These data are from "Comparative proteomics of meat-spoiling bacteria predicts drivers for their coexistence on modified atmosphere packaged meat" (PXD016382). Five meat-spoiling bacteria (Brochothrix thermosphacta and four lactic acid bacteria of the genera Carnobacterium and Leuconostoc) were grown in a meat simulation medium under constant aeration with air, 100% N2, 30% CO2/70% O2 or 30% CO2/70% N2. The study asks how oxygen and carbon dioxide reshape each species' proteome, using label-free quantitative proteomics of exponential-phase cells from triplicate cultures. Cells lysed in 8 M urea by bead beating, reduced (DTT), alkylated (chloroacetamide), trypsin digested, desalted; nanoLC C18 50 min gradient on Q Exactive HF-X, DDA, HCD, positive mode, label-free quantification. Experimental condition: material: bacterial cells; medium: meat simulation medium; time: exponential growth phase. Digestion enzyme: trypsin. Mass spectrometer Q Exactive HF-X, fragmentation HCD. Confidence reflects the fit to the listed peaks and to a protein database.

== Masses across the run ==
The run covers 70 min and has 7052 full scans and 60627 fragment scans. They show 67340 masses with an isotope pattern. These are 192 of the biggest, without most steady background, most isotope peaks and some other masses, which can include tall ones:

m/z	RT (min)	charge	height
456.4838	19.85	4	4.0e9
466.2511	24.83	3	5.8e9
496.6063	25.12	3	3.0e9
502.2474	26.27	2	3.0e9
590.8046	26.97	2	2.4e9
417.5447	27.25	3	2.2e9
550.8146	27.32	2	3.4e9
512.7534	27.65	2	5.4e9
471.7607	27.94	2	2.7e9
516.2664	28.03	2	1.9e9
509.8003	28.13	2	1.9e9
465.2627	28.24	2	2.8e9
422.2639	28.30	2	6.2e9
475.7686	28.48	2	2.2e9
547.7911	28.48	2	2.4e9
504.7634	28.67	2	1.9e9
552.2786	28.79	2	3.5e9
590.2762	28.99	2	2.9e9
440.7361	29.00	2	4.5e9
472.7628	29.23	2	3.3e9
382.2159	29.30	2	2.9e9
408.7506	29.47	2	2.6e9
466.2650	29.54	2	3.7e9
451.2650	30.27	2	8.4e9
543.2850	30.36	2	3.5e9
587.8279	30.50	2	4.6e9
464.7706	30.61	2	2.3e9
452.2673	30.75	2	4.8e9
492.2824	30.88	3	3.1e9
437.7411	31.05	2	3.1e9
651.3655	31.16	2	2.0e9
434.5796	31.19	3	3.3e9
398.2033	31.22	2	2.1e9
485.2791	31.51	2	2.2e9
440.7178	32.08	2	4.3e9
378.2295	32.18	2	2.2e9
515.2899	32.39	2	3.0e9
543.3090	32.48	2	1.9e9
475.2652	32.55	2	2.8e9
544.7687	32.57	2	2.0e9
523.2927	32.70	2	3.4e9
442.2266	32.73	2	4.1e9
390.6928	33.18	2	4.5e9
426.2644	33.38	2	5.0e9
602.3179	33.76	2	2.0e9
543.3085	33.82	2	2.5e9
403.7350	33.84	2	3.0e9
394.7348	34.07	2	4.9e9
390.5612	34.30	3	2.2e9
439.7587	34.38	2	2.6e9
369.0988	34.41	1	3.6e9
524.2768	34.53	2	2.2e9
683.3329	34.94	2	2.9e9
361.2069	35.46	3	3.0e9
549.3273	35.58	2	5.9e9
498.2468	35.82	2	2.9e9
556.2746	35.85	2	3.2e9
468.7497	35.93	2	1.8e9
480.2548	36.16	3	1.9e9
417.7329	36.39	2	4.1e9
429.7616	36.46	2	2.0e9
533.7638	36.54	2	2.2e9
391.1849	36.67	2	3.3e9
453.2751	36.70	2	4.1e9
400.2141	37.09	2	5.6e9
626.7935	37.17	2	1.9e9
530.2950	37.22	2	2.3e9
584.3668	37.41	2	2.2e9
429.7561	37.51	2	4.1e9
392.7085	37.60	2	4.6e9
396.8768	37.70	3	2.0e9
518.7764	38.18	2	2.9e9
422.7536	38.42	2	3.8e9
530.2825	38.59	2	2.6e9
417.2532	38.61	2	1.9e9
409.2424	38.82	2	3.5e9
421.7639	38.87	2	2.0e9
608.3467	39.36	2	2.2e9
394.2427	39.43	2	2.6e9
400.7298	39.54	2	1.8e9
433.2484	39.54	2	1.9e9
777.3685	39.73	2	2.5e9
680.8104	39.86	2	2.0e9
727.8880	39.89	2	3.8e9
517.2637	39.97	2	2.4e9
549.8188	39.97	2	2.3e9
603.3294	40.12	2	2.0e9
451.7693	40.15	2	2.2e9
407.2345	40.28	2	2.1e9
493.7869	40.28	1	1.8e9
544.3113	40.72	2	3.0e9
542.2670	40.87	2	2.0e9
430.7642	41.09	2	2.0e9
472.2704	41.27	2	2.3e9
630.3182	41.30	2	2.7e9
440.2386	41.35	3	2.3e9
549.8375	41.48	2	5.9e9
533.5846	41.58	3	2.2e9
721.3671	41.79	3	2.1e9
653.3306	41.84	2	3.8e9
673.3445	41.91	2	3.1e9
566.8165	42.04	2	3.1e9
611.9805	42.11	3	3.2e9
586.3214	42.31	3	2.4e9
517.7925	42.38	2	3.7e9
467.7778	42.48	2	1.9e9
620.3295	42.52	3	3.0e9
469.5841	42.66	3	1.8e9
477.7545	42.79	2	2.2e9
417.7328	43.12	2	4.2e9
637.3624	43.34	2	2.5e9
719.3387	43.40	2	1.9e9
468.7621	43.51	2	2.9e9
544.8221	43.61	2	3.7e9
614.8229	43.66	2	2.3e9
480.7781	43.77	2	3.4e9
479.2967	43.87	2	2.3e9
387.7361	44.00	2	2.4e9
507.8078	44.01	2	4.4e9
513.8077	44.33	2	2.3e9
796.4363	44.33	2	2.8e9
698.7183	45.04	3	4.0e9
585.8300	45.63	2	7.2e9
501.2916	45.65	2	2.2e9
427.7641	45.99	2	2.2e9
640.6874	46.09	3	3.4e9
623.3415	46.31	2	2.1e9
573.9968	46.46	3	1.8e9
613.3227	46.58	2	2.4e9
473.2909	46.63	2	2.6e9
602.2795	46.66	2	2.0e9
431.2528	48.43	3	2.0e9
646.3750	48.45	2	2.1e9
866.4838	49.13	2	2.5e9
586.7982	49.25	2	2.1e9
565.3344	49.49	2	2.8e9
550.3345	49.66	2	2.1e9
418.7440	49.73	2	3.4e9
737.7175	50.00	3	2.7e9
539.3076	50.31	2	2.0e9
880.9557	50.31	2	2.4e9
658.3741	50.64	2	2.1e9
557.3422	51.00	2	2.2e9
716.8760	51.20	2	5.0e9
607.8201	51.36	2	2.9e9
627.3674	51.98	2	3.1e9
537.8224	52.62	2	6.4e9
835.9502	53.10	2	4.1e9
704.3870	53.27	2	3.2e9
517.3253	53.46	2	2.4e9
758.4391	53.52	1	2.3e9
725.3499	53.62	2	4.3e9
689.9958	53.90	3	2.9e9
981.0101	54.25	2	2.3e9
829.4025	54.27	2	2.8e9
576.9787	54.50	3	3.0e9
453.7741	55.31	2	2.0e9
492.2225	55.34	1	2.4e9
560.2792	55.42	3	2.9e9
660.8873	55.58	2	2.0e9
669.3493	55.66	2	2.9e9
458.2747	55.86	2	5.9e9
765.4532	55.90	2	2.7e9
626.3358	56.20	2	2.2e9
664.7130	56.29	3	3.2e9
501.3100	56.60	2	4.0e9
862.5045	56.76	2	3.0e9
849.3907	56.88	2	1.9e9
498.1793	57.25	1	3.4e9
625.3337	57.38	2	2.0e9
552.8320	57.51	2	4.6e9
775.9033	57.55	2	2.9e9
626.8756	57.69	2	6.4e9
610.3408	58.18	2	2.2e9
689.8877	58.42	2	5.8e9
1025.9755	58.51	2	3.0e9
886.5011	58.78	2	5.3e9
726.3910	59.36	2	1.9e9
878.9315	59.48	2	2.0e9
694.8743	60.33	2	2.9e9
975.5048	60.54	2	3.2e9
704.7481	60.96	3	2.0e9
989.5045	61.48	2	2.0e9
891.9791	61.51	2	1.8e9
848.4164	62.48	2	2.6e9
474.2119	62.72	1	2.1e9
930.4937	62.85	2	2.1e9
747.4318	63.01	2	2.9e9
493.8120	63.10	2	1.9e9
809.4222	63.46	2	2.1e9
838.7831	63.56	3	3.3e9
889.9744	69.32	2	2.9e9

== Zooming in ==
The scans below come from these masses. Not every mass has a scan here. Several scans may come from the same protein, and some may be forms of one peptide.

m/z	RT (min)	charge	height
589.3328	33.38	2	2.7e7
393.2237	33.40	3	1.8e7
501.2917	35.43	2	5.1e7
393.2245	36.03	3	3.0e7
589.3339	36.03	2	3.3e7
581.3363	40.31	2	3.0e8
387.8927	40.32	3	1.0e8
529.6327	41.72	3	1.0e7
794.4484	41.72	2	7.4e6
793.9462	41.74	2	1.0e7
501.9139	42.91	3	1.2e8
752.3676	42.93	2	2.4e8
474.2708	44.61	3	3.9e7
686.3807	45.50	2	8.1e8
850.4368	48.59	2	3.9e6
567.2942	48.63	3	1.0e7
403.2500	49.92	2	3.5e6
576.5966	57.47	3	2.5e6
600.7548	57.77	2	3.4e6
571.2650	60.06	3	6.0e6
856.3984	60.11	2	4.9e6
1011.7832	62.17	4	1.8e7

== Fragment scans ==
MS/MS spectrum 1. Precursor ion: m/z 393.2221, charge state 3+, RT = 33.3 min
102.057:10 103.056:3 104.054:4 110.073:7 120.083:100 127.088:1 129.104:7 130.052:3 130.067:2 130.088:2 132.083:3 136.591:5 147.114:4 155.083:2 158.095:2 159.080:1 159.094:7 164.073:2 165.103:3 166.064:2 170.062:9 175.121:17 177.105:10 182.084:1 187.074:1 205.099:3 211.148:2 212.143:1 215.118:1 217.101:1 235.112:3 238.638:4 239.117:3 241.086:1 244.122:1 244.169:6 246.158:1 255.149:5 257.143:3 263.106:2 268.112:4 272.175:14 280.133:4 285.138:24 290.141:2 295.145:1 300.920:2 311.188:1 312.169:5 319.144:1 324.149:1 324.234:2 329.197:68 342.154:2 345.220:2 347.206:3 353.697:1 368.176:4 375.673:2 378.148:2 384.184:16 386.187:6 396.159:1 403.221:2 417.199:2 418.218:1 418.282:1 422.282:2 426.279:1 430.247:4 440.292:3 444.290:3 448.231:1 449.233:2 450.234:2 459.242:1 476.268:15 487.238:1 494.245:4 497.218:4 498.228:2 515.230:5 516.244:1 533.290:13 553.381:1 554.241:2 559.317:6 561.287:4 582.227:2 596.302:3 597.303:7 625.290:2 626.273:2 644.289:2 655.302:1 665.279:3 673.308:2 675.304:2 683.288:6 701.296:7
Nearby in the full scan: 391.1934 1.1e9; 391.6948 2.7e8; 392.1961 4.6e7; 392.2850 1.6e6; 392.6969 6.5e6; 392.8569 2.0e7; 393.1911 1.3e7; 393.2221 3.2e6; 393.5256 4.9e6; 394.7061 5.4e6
Labelled peaks: 104.054: immonium M, 158.095: y1-NH3, 165.103: y3-H2O++, 175.121: y1, 212.143: b2-H2O, 246.158: y2, 324.234: int. PII, 329.197: y3-H2O, 347.206: y3, 422.282: b4-H2O, 430.247: y4-CH4SO, 440.292: b4, 494.245: y4, 553.381: b5, 561.287: y5-CH4SO, 625.290: y5
Sequence: KTPIIMM(+15.99)TAR - highly likely, 85%
Protein: Response regulator transcription factor (KII88_01645, A0AB35FXG9)
Probable second peptide in the scan: FHTEEGFGPR, charge 3, m/z 392.86; its peaks: 272.175: y2, 285.138: b2, 386.187: b3, 476.268: y4, 515.230: b4, 533.290: y5, 701.296: b6

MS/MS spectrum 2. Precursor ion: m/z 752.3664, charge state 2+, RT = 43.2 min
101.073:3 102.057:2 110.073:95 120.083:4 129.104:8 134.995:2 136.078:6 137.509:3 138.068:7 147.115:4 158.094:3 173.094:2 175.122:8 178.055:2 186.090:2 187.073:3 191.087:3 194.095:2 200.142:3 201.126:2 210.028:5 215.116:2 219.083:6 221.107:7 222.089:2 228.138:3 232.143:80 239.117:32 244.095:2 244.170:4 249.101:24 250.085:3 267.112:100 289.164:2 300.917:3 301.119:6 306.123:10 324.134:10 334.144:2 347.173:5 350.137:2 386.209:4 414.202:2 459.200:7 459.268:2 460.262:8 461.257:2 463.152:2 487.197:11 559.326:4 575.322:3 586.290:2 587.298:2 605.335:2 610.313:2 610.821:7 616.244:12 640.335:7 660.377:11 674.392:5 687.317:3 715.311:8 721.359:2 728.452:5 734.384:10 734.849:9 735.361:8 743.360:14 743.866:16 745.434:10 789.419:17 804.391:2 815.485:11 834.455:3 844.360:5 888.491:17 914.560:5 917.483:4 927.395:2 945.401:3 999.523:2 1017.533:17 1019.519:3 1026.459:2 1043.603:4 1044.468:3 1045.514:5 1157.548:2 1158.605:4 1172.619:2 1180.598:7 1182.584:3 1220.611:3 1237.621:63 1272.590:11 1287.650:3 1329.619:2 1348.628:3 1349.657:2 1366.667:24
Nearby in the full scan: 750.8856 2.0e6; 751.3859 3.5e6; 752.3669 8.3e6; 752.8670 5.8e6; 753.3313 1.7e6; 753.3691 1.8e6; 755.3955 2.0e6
Labelled peaks: 102.057: immonium E, 110.073: immonium H, 136.078: immonium Y, 158.094: y1-NH3, 175.122: y1, 187.073: int. EG, 201.126: int. TV, 215.116: y2-NH3, 232.143: y2, 239.117: a2, 249.101: b2-H2O, 267.112: b2, 306.123: b3-H2O, 324.134: b3, 347.173: y3, 350.137: int. EGY, 386.209: y7-H2O++, 460.262: y4, 487.197: b4, 559.326: y5, 610.313: y11-H2O++, 616.244: b5, 660.377: y6, 687.317: a6, 715.311: b6, 743.360: prec-H2O++, 743.866: prec-H2O++ iso1, 789.419: y7, 844.360: b7, 888.491: y8, 927.395: b8-H2O, 945.401: b8, 999.523: y9-H2O, 1017.533: y9, 1026.459: b9-H2O, 1044.468: b9, 1157.548: b10, 1180.598: y10, 1237.621: y11, 1272.590: b11, 1329.619: b12, 1366.667: y12
Sequence: HEGYEVETVLDGR - almost certain, 99%
Protein: Response regulator transcription factor (KII88_01645, A0AB35FXG9)

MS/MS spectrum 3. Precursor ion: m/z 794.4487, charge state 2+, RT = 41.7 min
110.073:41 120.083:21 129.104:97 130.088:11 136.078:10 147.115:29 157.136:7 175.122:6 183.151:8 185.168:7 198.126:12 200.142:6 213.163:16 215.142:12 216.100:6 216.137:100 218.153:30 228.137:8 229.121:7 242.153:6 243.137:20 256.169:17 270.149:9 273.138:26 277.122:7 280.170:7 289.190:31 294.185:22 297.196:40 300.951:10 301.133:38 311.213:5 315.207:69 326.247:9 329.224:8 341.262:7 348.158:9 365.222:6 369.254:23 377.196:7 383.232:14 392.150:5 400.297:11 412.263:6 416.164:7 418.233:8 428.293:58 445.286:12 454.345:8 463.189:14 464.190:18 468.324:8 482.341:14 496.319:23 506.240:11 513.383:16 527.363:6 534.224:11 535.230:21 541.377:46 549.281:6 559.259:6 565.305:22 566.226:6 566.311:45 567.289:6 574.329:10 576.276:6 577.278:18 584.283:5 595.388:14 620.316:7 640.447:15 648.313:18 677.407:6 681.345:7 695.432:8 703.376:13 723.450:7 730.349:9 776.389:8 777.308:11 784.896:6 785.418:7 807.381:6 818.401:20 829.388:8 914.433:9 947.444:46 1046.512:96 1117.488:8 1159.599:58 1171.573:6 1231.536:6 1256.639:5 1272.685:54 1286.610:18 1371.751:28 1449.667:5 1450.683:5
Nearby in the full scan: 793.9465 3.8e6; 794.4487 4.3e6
Labelled peaks: 129.104: y1-H2O, 130.088: y1-NH3, 147.115: y1, 185.168: int. VL-CO, 198.126: b2-H2O, 200.142: y2-H2O, 213.163: int. VL, 216.137: b2, 218.153: y2, 228.137: int. NL, 229.121: int. VE, 297.196: b3-H2O, 315.207: b3, 326.247: int. VLI, 341.262: int. KVL, 400.297: a4, 428.293: b4, 445.286: y4, 454.345: int. KVLI, 513.383: a5, 541.377: b5, 574.329: y5, 620.316: b11-NH3++, 640.447: b6, 703.376: y6, 818.401: y7, 947.444: y8, 1046.512: y9, 1159.599: y10, 1272.685: y11, 1371.751: y12
Sequence: SKVLIVEDEENLAK at M+1 - almost certain, 99%
Protein: Response regulator transcription factor (KII88_01645, A0AB35FXG9)

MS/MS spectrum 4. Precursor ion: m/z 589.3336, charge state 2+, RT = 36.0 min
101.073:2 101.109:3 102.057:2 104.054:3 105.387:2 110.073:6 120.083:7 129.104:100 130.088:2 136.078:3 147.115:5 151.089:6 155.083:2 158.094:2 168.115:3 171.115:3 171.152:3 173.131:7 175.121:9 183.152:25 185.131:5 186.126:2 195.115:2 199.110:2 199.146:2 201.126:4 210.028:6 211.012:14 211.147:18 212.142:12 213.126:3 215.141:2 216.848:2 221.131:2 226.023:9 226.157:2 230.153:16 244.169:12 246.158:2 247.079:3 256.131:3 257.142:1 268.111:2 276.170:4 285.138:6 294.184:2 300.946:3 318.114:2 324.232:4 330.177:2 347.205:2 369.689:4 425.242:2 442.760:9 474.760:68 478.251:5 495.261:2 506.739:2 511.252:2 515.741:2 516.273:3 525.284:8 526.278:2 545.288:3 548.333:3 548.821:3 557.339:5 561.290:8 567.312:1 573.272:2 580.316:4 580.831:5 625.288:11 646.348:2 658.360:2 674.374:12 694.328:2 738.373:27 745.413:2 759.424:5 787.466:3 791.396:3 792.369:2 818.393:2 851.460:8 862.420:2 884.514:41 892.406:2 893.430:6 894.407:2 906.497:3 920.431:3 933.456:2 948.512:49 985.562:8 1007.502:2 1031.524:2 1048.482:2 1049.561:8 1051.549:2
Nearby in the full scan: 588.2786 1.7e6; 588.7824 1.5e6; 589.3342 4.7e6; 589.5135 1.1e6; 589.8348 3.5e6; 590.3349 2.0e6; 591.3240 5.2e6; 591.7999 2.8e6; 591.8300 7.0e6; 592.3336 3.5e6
Same neutral mass as scan 1, at another charge, but 3 min later. A modification may sit on another residue here, which would move the fragments between the two sites. Recurring here: that scan's y1, y2, y3 and y5.
Labelled peaks: 101.109: a1, 104.054: immonium M, 158.094: y1-NH3, 175.121: y1, 212.142: b2-H2O, 213.126: b2-NH3, 230.153: b2, 246.158: y2, 324.232: int. PII, 330.177: y3-NH3, 347.205: y3, 369.689: y6++, 442.760: y8-CH4SO++, 474.760: y8++, 478.251: y4, 516.273: y9-H2O++, 525.284: y9++, 561.290: y5-CH4SO, 625.288: y5, 674.374: y6-CH4SO, 738.373: y6, 851.460: y7, 884.514: y8-CH4SO, 948.512: y8, 985.562: y9-CH4SO, 1049.561: y9
Sequence: KTPIIM(+15.99)MTAR - highly likely, 95%
Protein: Response regulator transcription factor (KII88_01645, A0AB35FXG9)

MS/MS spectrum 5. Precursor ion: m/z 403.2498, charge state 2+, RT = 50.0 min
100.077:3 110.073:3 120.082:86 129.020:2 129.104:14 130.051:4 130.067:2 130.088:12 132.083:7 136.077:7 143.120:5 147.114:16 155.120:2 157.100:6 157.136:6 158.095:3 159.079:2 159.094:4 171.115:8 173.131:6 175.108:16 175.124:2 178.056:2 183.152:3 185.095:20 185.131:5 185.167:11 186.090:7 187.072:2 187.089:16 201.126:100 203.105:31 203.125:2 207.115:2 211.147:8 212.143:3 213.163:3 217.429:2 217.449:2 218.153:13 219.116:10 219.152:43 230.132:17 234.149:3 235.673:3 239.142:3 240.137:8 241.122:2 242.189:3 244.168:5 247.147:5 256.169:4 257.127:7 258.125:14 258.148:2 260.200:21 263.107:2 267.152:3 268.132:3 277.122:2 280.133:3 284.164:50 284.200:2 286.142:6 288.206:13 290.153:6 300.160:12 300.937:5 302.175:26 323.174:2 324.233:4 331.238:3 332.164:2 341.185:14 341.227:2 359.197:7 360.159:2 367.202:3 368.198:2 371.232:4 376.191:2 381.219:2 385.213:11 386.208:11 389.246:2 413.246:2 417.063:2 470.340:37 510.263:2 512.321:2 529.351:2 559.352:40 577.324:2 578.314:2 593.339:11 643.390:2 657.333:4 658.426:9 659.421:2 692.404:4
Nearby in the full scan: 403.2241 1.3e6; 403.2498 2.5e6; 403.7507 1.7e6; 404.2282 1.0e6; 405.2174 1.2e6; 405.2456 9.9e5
Labelled peaks: 120.082: immonium F, 129.104: y1-H2O, 130.088: y1-NH3, 147.114: y1, 219.152: a2, 242.189: y2-H2O, 247.147: b2, 260.200: y2, 300.160: int. GLE, 371.232: y3-H2O, 389.246: y3, 413.246: int. GLEL, 559.352: y5, 658.426: y6
Sequence: FVGLELK - almost certain, 98%
Protein: Response regulator transcription factor (KII88_01645, A0AB35FXG9)

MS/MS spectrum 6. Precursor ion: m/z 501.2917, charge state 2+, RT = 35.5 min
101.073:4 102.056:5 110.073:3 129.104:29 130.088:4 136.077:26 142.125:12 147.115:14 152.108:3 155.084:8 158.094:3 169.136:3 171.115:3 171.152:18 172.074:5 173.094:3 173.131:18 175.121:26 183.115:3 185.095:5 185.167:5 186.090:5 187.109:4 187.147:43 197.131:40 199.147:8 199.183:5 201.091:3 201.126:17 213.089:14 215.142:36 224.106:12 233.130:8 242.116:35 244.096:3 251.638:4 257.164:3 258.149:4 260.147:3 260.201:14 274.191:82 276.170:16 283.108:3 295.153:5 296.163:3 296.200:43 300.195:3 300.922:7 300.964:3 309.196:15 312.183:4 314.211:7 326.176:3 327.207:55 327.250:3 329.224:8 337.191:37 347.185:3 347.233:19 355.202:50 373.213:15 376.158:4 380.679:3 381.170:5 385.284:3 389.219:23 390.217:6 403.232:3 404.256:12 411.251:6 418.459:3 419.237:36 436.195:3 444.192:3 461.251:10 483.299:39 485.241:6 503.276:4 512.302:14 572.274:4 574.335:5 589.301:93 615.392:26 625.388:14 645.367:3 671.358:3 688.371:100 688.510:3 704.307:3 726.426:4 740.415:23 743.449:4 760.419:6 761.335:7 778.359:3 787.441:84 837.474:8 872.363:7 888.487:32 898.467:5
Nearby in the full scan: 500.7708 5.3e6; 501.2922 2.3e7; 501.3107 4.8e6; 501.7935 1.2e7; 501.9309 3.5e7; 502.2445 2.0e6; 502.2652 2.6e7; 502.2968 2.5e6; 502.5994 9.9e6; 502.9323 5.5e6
Labelled peaks: 102.056: immonium E, 158.094: y1-NH3, 175.121: y1, 187.147: a2, 197.131: b2-H2O, 215.142: b2, 251.638: y4++, 276.170: y2, 295.153: y5++, 296.200: b3-H2O, 300.195: int. TVV, 314.211: b3, 485.241: y4-NH3, 572.274: y5-NH3, 589.301: y5, 688.371: y6, 787.441: y7, 888.487: y8
Sequence: ITVVSPETR - almost certain, 98%
Protein: 5'-methylthioadenosine/S-adenosylhomocysteine nucleosidase (KII88_01050, A0AB35FWY0)

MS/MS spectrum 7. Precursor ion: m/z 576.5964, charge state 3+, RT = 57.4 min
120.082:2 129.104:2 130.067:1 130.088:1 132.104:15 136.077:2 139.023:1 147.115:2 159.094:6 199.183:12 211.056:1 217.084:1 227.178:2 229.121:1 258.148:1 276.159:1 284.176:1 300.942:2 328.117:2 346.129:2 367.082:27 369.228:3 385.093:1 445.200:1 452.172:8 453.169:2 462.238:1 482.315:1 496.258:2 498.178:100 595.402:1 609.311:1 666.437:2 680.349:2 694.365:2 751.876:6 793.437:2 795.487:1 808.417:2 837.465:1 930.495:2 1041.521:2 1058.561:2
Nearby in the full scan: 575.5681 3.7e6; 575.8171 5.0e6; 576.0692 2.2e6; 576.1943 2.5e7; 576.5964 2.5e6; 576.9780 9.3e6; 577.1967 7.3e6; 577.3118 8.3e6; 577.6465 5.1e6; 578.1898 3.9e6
Labelled peaks: 120.082: immonium F, 130.088: y1-NH3, 136.077: immonium Y, 147.115: y1, 159.094: immonium W, 284.176: y2, 496.258: y4
Sequence: SDYM(+15.99)LWSFWPDHK - highly likely, 90%
Protein: Uncharacterized protein (KII88_02270, A0AB35FXH0)

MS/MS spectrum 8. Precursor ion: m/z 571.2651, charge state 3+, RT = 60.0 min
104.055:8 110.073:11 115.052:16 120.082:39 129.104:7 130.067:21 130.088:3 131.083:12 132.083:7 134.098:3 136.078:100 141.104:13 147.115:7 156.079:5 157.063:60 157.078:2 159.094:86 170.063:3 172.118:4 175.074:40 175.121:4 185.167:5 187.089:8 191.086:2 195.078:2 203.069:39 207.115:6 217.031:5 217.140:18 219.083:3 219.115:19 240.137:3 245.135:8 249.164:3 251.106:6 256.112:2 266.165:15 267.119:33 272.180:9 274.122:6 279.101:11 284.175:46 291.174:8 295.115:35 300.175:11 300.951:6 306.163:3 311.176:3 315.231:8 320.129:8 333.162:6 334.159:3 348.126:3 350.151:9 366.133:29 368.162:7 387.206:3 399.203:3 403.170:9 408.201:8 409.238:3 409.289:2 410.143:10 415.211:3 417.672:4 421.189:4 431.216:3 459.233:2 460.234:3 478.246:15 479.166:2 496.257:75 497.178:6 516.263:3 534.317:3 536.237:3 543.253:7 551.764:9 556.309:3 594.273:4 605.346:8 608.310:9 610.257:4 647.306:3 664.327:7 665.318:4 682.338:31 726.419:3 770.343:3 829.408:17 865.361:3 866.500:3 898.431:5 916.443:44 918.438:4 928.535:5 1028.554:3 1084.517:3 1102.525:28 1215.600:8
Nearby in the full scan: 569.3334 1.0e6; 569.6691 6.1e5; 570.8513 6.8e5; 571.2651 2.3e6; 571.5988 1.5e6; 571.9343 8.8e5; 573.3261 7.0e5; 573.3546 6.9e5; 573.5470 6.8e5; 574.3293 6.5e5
Against scan 7, the neutral mass is about 15.99 Da lighter. Recurring here: that scan's y1, y2 and y4.
Labelled peaks: 104.055: immonium M, 110.073: immonium H, 120.082: immonium F, 129.104: y1-H2O, 130.088: y1-NH3, 136.078: immonium Y, 147.115: y1, 159.094: immonium W, 175.074: a2, 203.069: b2, 217.140: int. ML-CO, 245.135: int. ML, 251.106: int. DY-CO, 256.112: int. WS-H2O, 266.165: y2-H2O, 267.119: int. YM-CO, 272.180: int. LW-CO, 274.122: int. WS, 279.101: int. DY, 284.175: y2, 295.115: int. YM, 300.175: int. LW, 306.163: int. FW-CO, 333.162: y5-NH3++, 334.159: int. FW, 348.126: b3-H2O, 350.151: int. PDH, 366.133: b3, 387.206: int. LWS, 399.203: y3, 408.201: int. YML, 410.143: int. DYM, 415.211: y6++, 421.189: int. WSF, 431.216: int. MLW, 478.246: y4-H2O, 479.166: b4-H2O, 496.257: y4, 497.178: b4, 543.253: y8-NH3++, 551.764: y8++, 608.310: y9++, 610.257: b5, 664.327: y5-H2O, 665.318: y10-NH3++, 682.338: y5, 829.408: y6, 865.361: b7-H2O, 898.431: y7-H2O, 916.443: y7, 1084.517: y8-H2O, 1102.525: y8, 1215.600: y9
Sequence: SDYMLWSFWPDHK - almost certain, 99%
Protein: Uncharacterized protein (KII88_02270, A0AB35FXH0)

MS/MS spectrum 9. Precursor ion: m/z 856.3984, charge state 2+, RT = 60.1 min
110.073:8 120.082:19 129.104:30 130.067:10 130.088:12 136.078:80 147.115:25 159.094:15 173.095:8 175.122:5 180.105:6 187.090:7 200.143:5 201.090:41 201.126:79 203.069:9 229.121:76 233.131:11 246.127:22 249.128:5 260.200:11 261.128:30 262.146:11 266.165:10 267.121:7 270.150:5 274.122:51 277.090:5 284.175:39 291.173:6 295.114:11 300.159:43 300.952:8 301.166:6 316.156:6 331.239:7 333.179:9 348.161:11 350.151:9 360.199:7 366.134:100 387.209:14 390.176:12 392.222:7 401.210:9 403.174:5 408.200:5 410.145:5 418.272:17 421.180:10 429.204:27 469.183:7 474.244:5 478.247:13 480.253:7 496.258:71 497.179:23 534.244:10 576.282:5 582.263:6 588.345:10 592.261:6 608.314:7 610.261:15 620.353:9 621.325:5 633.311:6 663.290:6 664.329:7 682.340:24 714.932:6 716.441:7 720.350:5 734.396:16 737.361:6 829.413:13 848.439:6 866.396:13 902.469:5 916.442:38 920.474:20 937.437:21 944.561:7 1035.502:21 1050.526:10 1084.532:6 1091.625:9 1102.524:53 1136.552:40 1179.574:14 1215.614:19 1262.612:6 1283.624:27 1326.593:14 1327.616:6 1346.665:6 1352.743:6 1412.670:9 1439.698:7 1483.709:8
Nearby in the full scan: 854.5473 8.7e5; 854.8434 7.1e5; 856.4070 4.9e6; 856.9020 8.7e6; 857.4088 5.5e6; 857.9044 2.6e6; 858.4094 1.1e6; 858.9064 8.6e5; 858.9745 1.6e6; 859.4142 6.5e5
The same neutral mass as scan 8, at another charge and at about the same time. Recurring here: scan 8's y2, y4, y5, y6, y7, y8, y9 and y9++.
Labelled peaks: 110.073: immonium H, 120.082: immonium F, 129.104: y1-H2O, 130.088: y1-NH3, 136.078: immonium Y, 147.115: y1, 159.094: immonium W, 203.069: b2, 266.165: y2-H2O, 284.175: y2, 350.151: int. PDH, 366.134: b3, 387.209: int. LWS, 408.200: int. YML, 410.145: int. DYM, 469.183: a4, 478.247: y4-H2O, 496.258: y4, 497.179: b4, 582.263: a5, 608.314: y9++, 610.261: b5, 664.329: y5-H2O, 682.340: y5, 829.413: y6, 916.442: y7, 1102.524: y8, 1215.614: y9
Sequence: SDYMLWSFWPDHK - highly likely, 90%
Protein: Uncharacterized protein (KII88_02270, A0AB35FXH0)

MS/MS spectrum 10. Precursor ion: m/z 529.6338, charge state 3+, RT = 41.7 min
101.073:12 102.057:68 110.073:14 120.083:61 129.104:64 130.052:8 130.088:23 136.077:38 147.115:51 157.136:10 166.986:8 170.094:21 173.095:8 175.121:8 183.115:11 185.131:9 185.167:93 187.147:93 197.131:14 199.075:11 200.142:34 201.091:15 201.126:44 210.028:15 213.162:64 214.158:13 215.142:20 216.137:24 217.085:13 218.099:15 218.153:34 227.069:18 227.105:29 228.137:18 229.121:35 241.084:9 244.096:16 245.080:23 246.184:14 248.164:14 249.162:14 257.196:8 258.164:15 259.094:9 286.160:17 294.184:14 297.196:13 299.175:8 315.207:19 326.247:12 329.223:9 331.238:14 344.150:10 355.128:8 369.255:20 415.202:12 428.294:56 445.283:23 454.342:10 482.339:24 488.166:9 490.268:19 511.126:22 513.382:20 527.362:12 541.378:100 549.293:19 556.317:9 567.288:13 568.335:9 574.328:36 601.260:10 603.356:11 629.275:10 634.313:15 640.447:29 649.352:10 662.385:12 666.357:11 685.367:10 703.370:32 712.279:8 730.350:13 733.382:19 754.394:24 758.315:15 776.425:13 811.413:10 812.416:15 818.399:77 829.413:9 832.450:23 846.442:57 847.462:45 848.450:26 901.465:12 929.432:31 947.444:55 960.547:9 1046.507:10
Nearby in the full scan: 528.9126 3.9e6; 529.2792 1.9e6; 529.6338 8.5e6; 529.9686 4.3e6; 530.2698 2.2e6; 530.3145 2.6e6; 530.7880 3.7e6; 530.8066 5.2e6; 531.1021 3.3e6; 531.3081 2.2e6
Labelled peaks: 102.057: immonium E, 129.104: y1-H2O, 130.088: y1-NH3, 147.115: y1, 200.142: y2-H2O, 201.126: y2-NH3, 216.137: b2, 218.153: y2, 297.196: b3-H2O, 299.175: int. NLA, 315.207: b3, 326.247: int. VLI, 331.238: y3, 344.150: int. VED, 428.294: b4, 445.283: y4, 454.342: int. KVLI, 488.166: int. DEEN, 513.382: a5, 541.378: b5, 556.317: y5-H2O, 574.328: y5, 640.447: b6, 685.367: b12++, 703.370: y6, 818.399: y7, 929.432: y8-H2O, 947.444: y8, 1046.507: y9
Sequence: SKVLIVEDEENLAK - almost certain, 99%
Protein: Response regulator transcription factor (KII88_01645, A0AB35FXG9)
Probable second peptide in the scan: VLANLSVDTK, charge 2, m/z 530.31; its peaks: 213.162: b2, 248.164: y2, 549.293: y5, 662.385: y6, 776.425: y7, 847.462: y8, 960.547: y9

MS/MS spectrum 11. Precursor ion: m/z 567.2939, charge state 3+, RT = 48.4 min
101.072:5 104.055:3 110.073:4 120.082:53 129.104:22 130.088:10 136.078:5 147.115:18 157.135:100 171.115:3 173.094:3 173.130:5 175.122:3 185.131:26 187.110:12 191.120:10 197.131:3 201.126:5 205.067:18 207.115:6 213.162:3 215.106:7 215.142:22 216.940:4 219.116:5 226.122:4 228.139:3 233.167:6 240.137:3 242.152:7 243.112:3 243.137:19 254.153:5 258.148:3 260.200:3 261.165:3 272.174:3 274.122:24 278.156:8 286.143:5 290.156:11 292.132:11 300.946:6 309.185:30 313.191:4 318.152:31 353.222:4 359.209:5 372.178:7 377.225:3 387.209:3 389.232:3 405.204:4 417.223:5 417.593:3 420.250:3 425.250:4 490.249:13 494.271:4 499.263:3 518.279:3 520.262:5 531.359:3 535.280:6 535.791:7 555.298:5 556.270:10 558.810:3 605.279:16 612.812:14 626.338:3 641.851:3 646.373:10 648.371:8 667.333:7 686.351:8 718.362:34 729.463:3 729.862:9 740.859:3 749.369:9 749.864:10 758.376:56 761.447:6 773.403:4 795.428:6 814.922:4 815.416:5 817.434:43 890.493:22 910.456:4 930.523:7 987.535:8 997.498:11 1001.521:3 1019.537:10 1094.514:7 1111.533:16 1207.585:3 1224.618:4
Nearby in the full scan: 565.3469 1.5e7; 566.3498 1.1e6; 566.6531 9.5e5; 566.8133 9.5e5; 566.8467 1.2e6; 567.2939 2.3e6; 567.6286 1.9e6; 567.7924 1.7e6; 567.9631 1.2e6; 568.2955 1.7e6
Labelled peaks: 101.072: immonium Q, 104.055: immonium M, 120.082: immonium F, 129.104: y1-H2O, 130.088: y1-NH3, 147.115: y1, 157.135: a2, 185.131: b2, 240.137: int. LGS-H2O, 242.152: b3, 258.148: int. LGS, 274.122: int. GSF-H2O, 278.156: y2, 292.132: int. GSF, 518.279: int. KFNQ, 520.262: y4, 556.270: y9++, 612.812: y10++, 667.333: y5, 686.351: y11++, 729.862: y12++, 749.369: y13-H2O++, 749.864: y13-NH3++, 758.376: y13++, 795.428: y6, 814.922: y14++, 910.456: y7, 997.498: y8, 1094.514: y9-NH3, 1111.533: y9, 1207.585: y10-NH3, 1224.618: y10
Sequence: ALGSFLNSDKFNQMK - almost certain, 99%
Protein: Uncharacterized protein (KII88_02270, A0AB35FXH0)
Probable second peptide in the scan: M(+15.99)GLVLDMSPR, charge 2, m/z 567.79; its peaks: 175.122: y1, 205.067: b2, 272.174: y2, 318.152: b3, 359.209: y3, 417.223: b4, 490.249: y4, 605.279: y5, 718.362: y6, 817.434: y7, 930.523: y8, 987.535: y9

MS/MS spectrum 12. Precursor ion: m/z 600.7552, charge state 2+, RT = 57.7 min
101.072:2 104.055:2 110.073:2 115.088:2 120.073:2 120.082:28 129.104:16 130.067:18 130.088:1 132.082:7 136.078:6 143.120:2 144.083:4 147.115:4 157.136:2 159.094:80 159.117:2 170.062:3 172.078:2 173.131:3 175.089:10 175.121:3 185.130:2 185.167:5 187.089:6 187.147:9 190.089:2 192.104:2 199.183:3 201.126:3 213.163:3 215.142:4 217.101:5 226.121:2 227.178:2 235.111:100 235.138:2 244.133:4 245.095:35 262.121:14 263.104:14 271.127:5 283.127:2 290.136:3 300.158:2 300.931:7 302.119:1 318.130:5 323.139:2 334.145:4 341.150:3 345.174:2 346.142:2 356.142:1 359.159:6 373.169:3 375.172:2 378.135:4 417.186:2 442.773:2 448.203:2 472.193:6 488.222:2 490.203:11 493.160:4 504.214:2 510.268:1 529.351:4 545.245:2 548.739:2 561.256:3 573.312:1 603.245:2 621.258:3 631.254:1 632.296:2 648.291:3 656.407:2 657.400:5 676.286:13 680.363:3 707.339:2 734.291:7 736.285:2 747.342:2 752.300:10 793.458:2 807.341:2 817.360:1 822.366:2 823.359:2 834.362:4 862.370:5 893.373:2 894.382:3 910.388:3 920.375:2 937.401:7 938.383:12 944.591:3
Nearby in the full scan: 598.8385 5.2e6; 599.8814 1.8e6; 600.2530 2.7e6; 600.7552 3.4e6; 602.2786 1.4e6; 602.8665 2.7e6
Labelled peaks: 104.055: immonium M, 120.082: immonium F, 159.094: immonium W, 235.111: a2, 244.133: int. DK, 245.095: b2-H2O, 262.121: y2, 263.104: b2, 290.136: int. MW-CO, 318.130: int. MW, 345.174: int. WW-CO, 359.159: int. DDK, 373.169: int. WW, 375.172: int. DKM, 378.135: b3, 448.203: y3, 490.203: int. DDKM, 493.160: b4, 504.214: int. MWW, 561.256: int. DKMW, 603.245: b5-H2O, 621.258: b5, 707.339: y5, 734.291: b6-H2O, 752.300: b6, 822.366: y6, 910.388: a7, 920.375: b7-H2O, 937.401: y7, 938.383: b7
Sequence: DFDDKMWWG at M+1 - almost certain, 98%
Protein: Uncharacterized protein (KII88_02270, A0AB35FXH0)

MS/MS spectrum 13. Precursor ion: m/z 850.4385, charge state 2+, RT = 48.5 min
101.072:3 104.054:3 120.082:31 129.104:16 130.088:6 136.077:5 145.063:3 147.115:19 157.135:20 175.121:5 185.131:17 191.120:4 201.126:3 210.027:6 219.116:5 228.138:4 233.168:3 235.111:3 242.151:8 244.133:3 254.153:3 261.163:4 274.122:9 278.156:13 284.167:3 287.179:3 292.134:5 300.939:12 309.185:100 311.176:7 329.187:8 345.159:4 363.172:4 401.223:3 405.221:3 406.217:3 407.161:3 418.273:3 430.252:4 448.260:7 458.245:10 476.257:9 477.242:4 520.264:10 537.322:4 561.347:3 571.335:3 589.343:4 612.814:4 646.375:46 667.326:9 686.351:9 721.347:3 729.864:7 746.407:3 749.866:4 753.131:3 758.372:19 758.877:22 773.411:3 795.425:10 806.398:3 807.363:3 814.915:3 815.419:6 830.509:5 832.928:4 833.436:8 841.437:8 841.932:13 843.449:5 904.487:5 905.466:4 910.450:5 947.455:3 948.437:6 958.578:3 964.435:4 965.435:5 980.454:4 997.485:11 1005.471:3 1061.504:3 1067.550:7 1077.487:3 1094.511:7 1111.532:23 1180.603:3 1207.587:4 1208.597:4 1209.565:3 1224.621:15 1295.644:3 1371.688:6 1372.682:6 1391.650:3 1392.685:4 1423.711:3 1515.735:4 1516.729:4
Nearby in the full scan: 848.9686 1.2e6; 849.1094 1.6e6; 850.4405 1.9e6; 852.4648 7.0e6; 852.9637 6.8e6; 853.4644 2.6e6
The same neutral mass as scan 11, in a different charge state and at about the same time. Recurring here: scan 11's y8, y9, y10, y10++, y11++, y12++, y13++ and y14++.
Labelled peaks: 101.072: immonium Q, 104.054: immonium M, 120.082: immonium F, 129.104: y1-H2O, 130.088: y1-NH3, 145.063: int. GS, 147.115: y1, 157.135: a2, 185.131: b2, 228.138: int. LN, 233.168: int. FL-CO, 235.111: int. SF, 242.151: b3, 244.133: int. DK, 261.163: int. FL, 274.122: int. GSF-H2O, 278.156: y2, 292.134: int. GSF, 311.176: b4-H2O, 329.187: b4, 405.221: int. LGSF, 406.217: y3, 448.260: a5, 458.245: b5-H2O, 476.257: b5, 520.264: y4, 561.347: a6, 571.335: b6-H2O, 589.343: b6, 612.814: y10++, 667.326: y5, 686.351: y11++, 721.347: y12-NH3++, 729.864: y12++, 749.866: y13-NH3++, 758.372: y13++, 758.877: y13++ iso1, 795.425: y6, 806.398: y14-NH3++, 814.915: y14++, 815.419: y14++ iso1, 841.437: prec-H2O++, 841.932: prec-NH3++, 910.450: y7, 980.454: y8-NH3, 997.485: y8, 1094.511: y9-NH3, 1111.532: y9, 1180.603: b11, 1207.587: y10-NH3, 1208.597: y10-NH3 iso1, 1224.621: y10, 1371.688: y11, 1372.682: y11 iso1, 1515.735: y13, 1516.729: y13 iso1
Sequence: ALGSFLNSDKFNQMK - almost certain, 99%
Protein: Uncharacterized protein (KII88_02270, A0AB35FXH0)

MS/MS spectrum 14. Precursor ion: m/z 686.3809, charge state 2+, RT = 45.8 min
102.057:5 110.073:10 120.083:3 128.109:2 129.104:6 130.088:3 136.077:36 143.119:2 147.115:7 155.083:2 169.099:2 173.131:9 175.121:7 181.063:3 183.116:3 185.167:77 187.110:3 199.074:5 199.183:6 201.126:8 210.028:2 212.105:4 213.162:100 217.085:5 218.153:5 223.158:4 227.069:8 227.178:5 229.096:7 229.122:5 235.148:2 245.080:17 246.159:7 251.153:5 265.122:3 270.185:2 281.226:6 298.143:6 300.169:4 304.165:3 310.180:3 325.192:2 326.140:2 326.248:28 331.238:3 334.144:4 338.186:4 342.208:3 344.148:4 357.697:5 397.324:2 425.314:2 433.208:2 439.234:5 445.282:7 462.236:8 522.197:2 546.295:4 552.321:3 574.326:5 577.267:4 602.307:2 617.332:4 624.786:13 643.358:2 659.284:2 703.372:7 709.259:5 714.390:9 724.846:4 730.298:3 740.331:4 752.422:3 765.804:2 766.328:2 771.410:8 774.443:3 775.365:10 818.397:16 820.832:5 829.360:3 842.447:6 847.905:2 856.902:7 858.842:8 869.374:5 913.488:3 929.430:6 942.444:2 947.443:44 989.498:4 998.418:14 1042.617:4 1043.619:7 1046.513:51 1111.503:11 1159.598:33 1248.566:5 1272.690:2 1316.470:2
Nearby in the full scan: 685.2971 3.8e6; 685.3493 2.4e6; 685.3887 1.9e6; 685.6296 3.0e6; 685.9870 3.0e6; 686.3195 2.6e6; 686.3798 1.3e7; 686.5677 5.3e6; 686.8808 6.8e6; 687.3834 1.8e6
Against scan 10, this peptide measures about 215.13 Da lighter. Shared peaks include scan 10's y2, y3, y4, y5, y6, y7, y8 and y9. Shifted by that mass: scan 10's b4 to 213.162 (b2 here), b5 to 326.248 (b3 here), b6 to 425.314 (b4 here).
Labelled peaks: 102.057: immonium E, 129.104: y1-H2O, 130.088: y1-NH3, 147.115: y1, 185.167: a2, 199.183: int. LI-CO, 201.126: y2-NH3, 213.162: b2, 217.085: int. ED-CO, 218.153: y2, 227.069: int. ED-H2O, 227.178: int. LI, 229.122: int. VE, 245.080: int. ED, 326.140: int. VED-H2O, 326.248: b3, 331.238: y3, 342.208: int. IVE, 344.148: int. VED, 397.324: a4, 425.314: b4, 445.282: y4, 574.326: y5, 703.372: y6, 818.397: y7, 929.430: y8-H2O, 947.443: y8, 1046.513: y9, 1159.598: y10, 1272.690: y11
Sequence: VLIVEDEENLAK - almost certain, 99%
Protein: Response regulator transcription factor (KII88_01645, A0AB35FXG9)

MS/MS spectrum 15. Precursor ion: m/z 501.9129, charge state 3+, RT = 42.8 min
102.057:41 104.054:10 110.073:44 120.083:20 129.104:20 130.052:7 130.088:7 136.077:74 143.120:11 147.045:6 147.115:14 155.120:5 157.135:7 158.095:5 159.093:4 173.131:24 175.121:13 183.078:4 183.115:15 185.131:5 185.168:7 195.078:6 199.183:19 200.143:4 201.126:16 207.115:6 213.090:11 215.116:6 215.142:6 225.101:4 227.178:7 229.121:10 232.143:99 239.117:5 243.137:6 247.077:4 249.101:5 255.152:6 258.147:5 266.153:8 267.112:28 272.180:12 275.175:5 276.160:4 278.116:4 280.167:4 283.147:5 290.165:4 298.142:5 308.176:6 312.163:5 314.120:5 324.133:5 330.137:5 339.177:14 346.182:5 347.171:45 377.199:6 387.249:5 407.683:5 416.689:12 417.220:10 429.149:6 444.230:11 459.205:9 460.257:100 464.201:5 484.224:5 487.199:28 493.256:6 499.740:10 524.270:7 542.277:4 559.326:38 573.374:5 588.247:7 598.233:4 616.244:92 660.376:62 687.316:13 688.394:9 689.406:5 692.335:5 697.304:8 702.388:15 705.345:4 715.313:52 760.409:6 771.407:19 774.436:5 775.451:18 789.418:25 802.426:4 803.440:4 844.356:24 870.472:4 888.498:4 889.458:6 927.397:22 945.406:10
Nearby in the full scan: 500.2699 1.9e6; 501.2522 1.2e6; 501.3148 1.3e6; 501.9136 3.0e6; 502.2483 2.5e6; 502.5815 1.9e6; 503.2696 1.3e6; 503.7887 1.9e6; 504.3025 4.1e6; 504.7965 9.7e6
The same neutral mass as scan 2, in a different charge state and at about the same time. Shared peaks include scan 2's b8, y1, y2, y3, y4, y5, y6 and y7.
Labelled peaks: 102.057: immonium E, 110.073: immonium H, 136.077: immonium Y, 158.095: y1-NH3, 173.131: int. TV-CO, 175.121: y1, 183.115: int. TV-H2O, 201.126: int. TV, 215.116: y2-NH3, 229.121: int. EV, 232.143: y2, 239.117: a2, 249.101: b2-H2O, 267.112: b2, 280.167: y5++, 324.133: b3, 347.171: y3, 459.205: a4, 460.257: y4, 464.201: b8-H2O++, 487.199: b4, 559.326: y5, 588.247: a5, 598.233: b5-H2O, 616.244: b5, 660.376: y6, 687.316: a6, 697.304: b6-H2O, 715.313: b6, 771.407: y7-H2O, 789.418: y7, 844.356: b7, 870.472: y8-H2O, 927.397: b8-H2O, 945.406: b8
Sequence: HEGYEVETVLDGR - almost certain, 99%
Protein: Response regulator transcription factor (KII88_01645, A0AB35FXG9)

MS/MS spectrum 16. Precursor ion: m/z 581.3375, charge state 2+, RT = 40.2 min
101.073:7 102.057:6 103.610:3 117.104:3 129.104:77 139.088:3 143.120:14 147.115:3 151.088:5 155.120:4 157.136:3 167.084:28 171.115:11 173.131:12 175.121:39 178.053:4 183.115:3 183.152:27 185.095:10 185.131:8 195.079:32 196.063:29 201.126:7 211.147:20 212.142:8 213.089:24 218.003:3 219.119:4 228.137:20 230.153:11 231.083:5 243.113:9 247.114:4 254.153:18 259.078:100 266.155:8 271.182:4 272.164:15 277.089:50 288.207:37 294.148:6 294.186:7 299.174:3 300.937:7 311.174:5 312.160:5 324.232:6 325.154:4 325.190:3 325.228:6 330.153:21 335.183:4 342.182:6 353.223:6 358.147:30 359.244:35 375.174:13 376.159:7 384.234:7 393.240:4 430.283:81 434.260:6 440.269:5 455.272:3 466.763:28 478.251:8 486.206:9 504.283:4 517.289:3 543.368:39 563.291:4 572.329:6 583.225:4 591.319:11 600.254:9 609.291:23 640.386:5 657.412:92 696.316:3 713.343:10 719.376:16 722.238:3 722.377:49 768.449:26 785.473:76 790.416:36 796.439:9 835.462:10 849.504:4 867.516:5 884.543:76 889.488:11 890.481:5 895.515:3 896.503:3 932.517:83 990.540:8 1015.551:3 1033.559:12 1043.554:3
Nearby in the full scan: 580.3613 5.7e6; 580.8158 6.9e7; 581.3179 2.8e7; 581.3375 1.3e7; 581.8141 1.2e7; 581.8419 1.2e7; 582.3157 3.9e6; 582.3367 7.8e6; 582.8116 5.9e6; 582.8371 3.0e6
Relative to scan 1, this peptide measures about 15.98 Da lighter. Recurring here: that scan's y1. Moved by the same mass: that scan's y4 to 478.251, y5 to 609.291.
Labelled peaks: 175.121: y1, 212.142: b2-H2O, 230.153: b2, 466.763: y8++, 478.251: y4, 517.289: y9++, 572.329: prec-H2O++, 609.291: y5, 722.377: y6, 835.462: y7, 932.517: y8, 1015.551: y9-H2O, 1033.559: y9
Sequence: KTPIIMMTAR - almost certain, 99%
Protein: Response regulator transcription factor (KII88_01645, A0AB35FXG9)
Probable second peptide in the scan: EM(+15.99)VQNIAALR, charge 2, m/z 580.82; its peaks: 277.089: b2, 288.207: y2, 359.244: y3, 376.159: b3, 430.283: y4, 543.368: y5, 657.412: y6, 785.473: y7, 884.543: y8

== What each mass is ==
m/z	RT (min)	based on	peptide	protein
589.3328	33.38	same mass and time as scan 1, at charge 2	KTPIIMM(+15.99)TAR	Response regulator transcription factor (A0AB35FXG9)
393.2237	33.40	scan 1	KTPIIMM(+15.99)TAR	Response regulator transcription factor (A0AB35FXG9)
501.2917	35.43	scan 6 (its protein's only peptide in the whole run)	ITVVSPETR	5'-methylthioadenosine/S-adenosylhomocysteine nucleosidase (A0AB35FWY0) (rests on one peptide)
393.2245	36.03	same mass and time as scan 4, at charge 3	KTPIIM(+15.99)MTAR	Response regulator transcription factor (A0AB35FXG9)
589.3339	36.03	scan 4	KTPIIM(+15.99)MTAR	Response regulator transcription factor (A0AB35FXG9)
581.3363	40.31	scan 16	KTPIIMMTAR	Response regulator transcription factor (A0AB35FXG9)
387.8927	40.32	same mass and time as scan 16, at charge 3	KTPIIMMTAR	Response regulator transcription factor (A0AB35FXG9)
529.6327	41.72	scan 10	SKVLIVEDEENLAK	Response regulator transcription factor (A0AB35FXG9)
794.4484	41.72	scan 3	SKVLIVEDEENLAK at M+1	Response regulator transcription factor (A0AB35FXG9)
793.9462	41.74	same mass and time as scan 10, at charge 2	SKVLIVEDEENLAK	Response regulator transcription factor (A0AB35FXG9)
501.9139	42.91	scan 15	HEGYEVETVLDGR	Response regulator transcription factor (A0AB35FXG9)
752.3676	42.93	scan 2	HEGYEVETVLDGR	Response regulator transcription factor (A0AB35FXG9)
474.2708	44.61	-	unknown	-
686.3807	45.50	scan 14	VLIVEDEENLAK	Response regulator transcription factor (A0AB35FXG9)
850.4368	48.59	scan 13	ALGSFLNSDKFNQMK	Uncharacterized protein (A0AB35FXH0)
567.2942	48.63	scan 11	ALGSFLNSDKFNQMK	Uncharacterized protein (A0AB35FXH0)
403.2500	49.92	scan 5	FVGLELK	Response regulator transcription factor (A0AB35FXG9)
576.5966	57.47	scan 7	SDYM(+15.99)LWSFWPDHK	Uncharacterized protein (A0AB35FXH0)
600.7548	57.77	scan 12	DFDDKMWWG at M+1	Uncharacterized protein (A0AB35FXH0)
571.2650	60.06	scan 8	SDYMLWSFWPDHK	Uncharacterized protein (A0AB35FXH0)
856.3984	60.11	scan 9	SDYMLWSFWPDHK	Uncharacterized protein (A0AB35FXH0)
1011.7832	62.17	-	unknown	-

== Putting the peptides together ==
- Scans 1, 2, 3, 4, 5, 10, 14, 15 and 16: 5 peptides of Response regulator transcription factor (KII88_01645, A0AB35FXG9). These scans cover residues 2-35 and 72-81 of its 229 residues.
- Scans 7, 8, 9, 11, 12 and 13: 3 peptides of Uncharacterized protein (KII88_02270, A0AB35FXH0). These scans cover residues 106-133 and 161-169 of its 169 residues.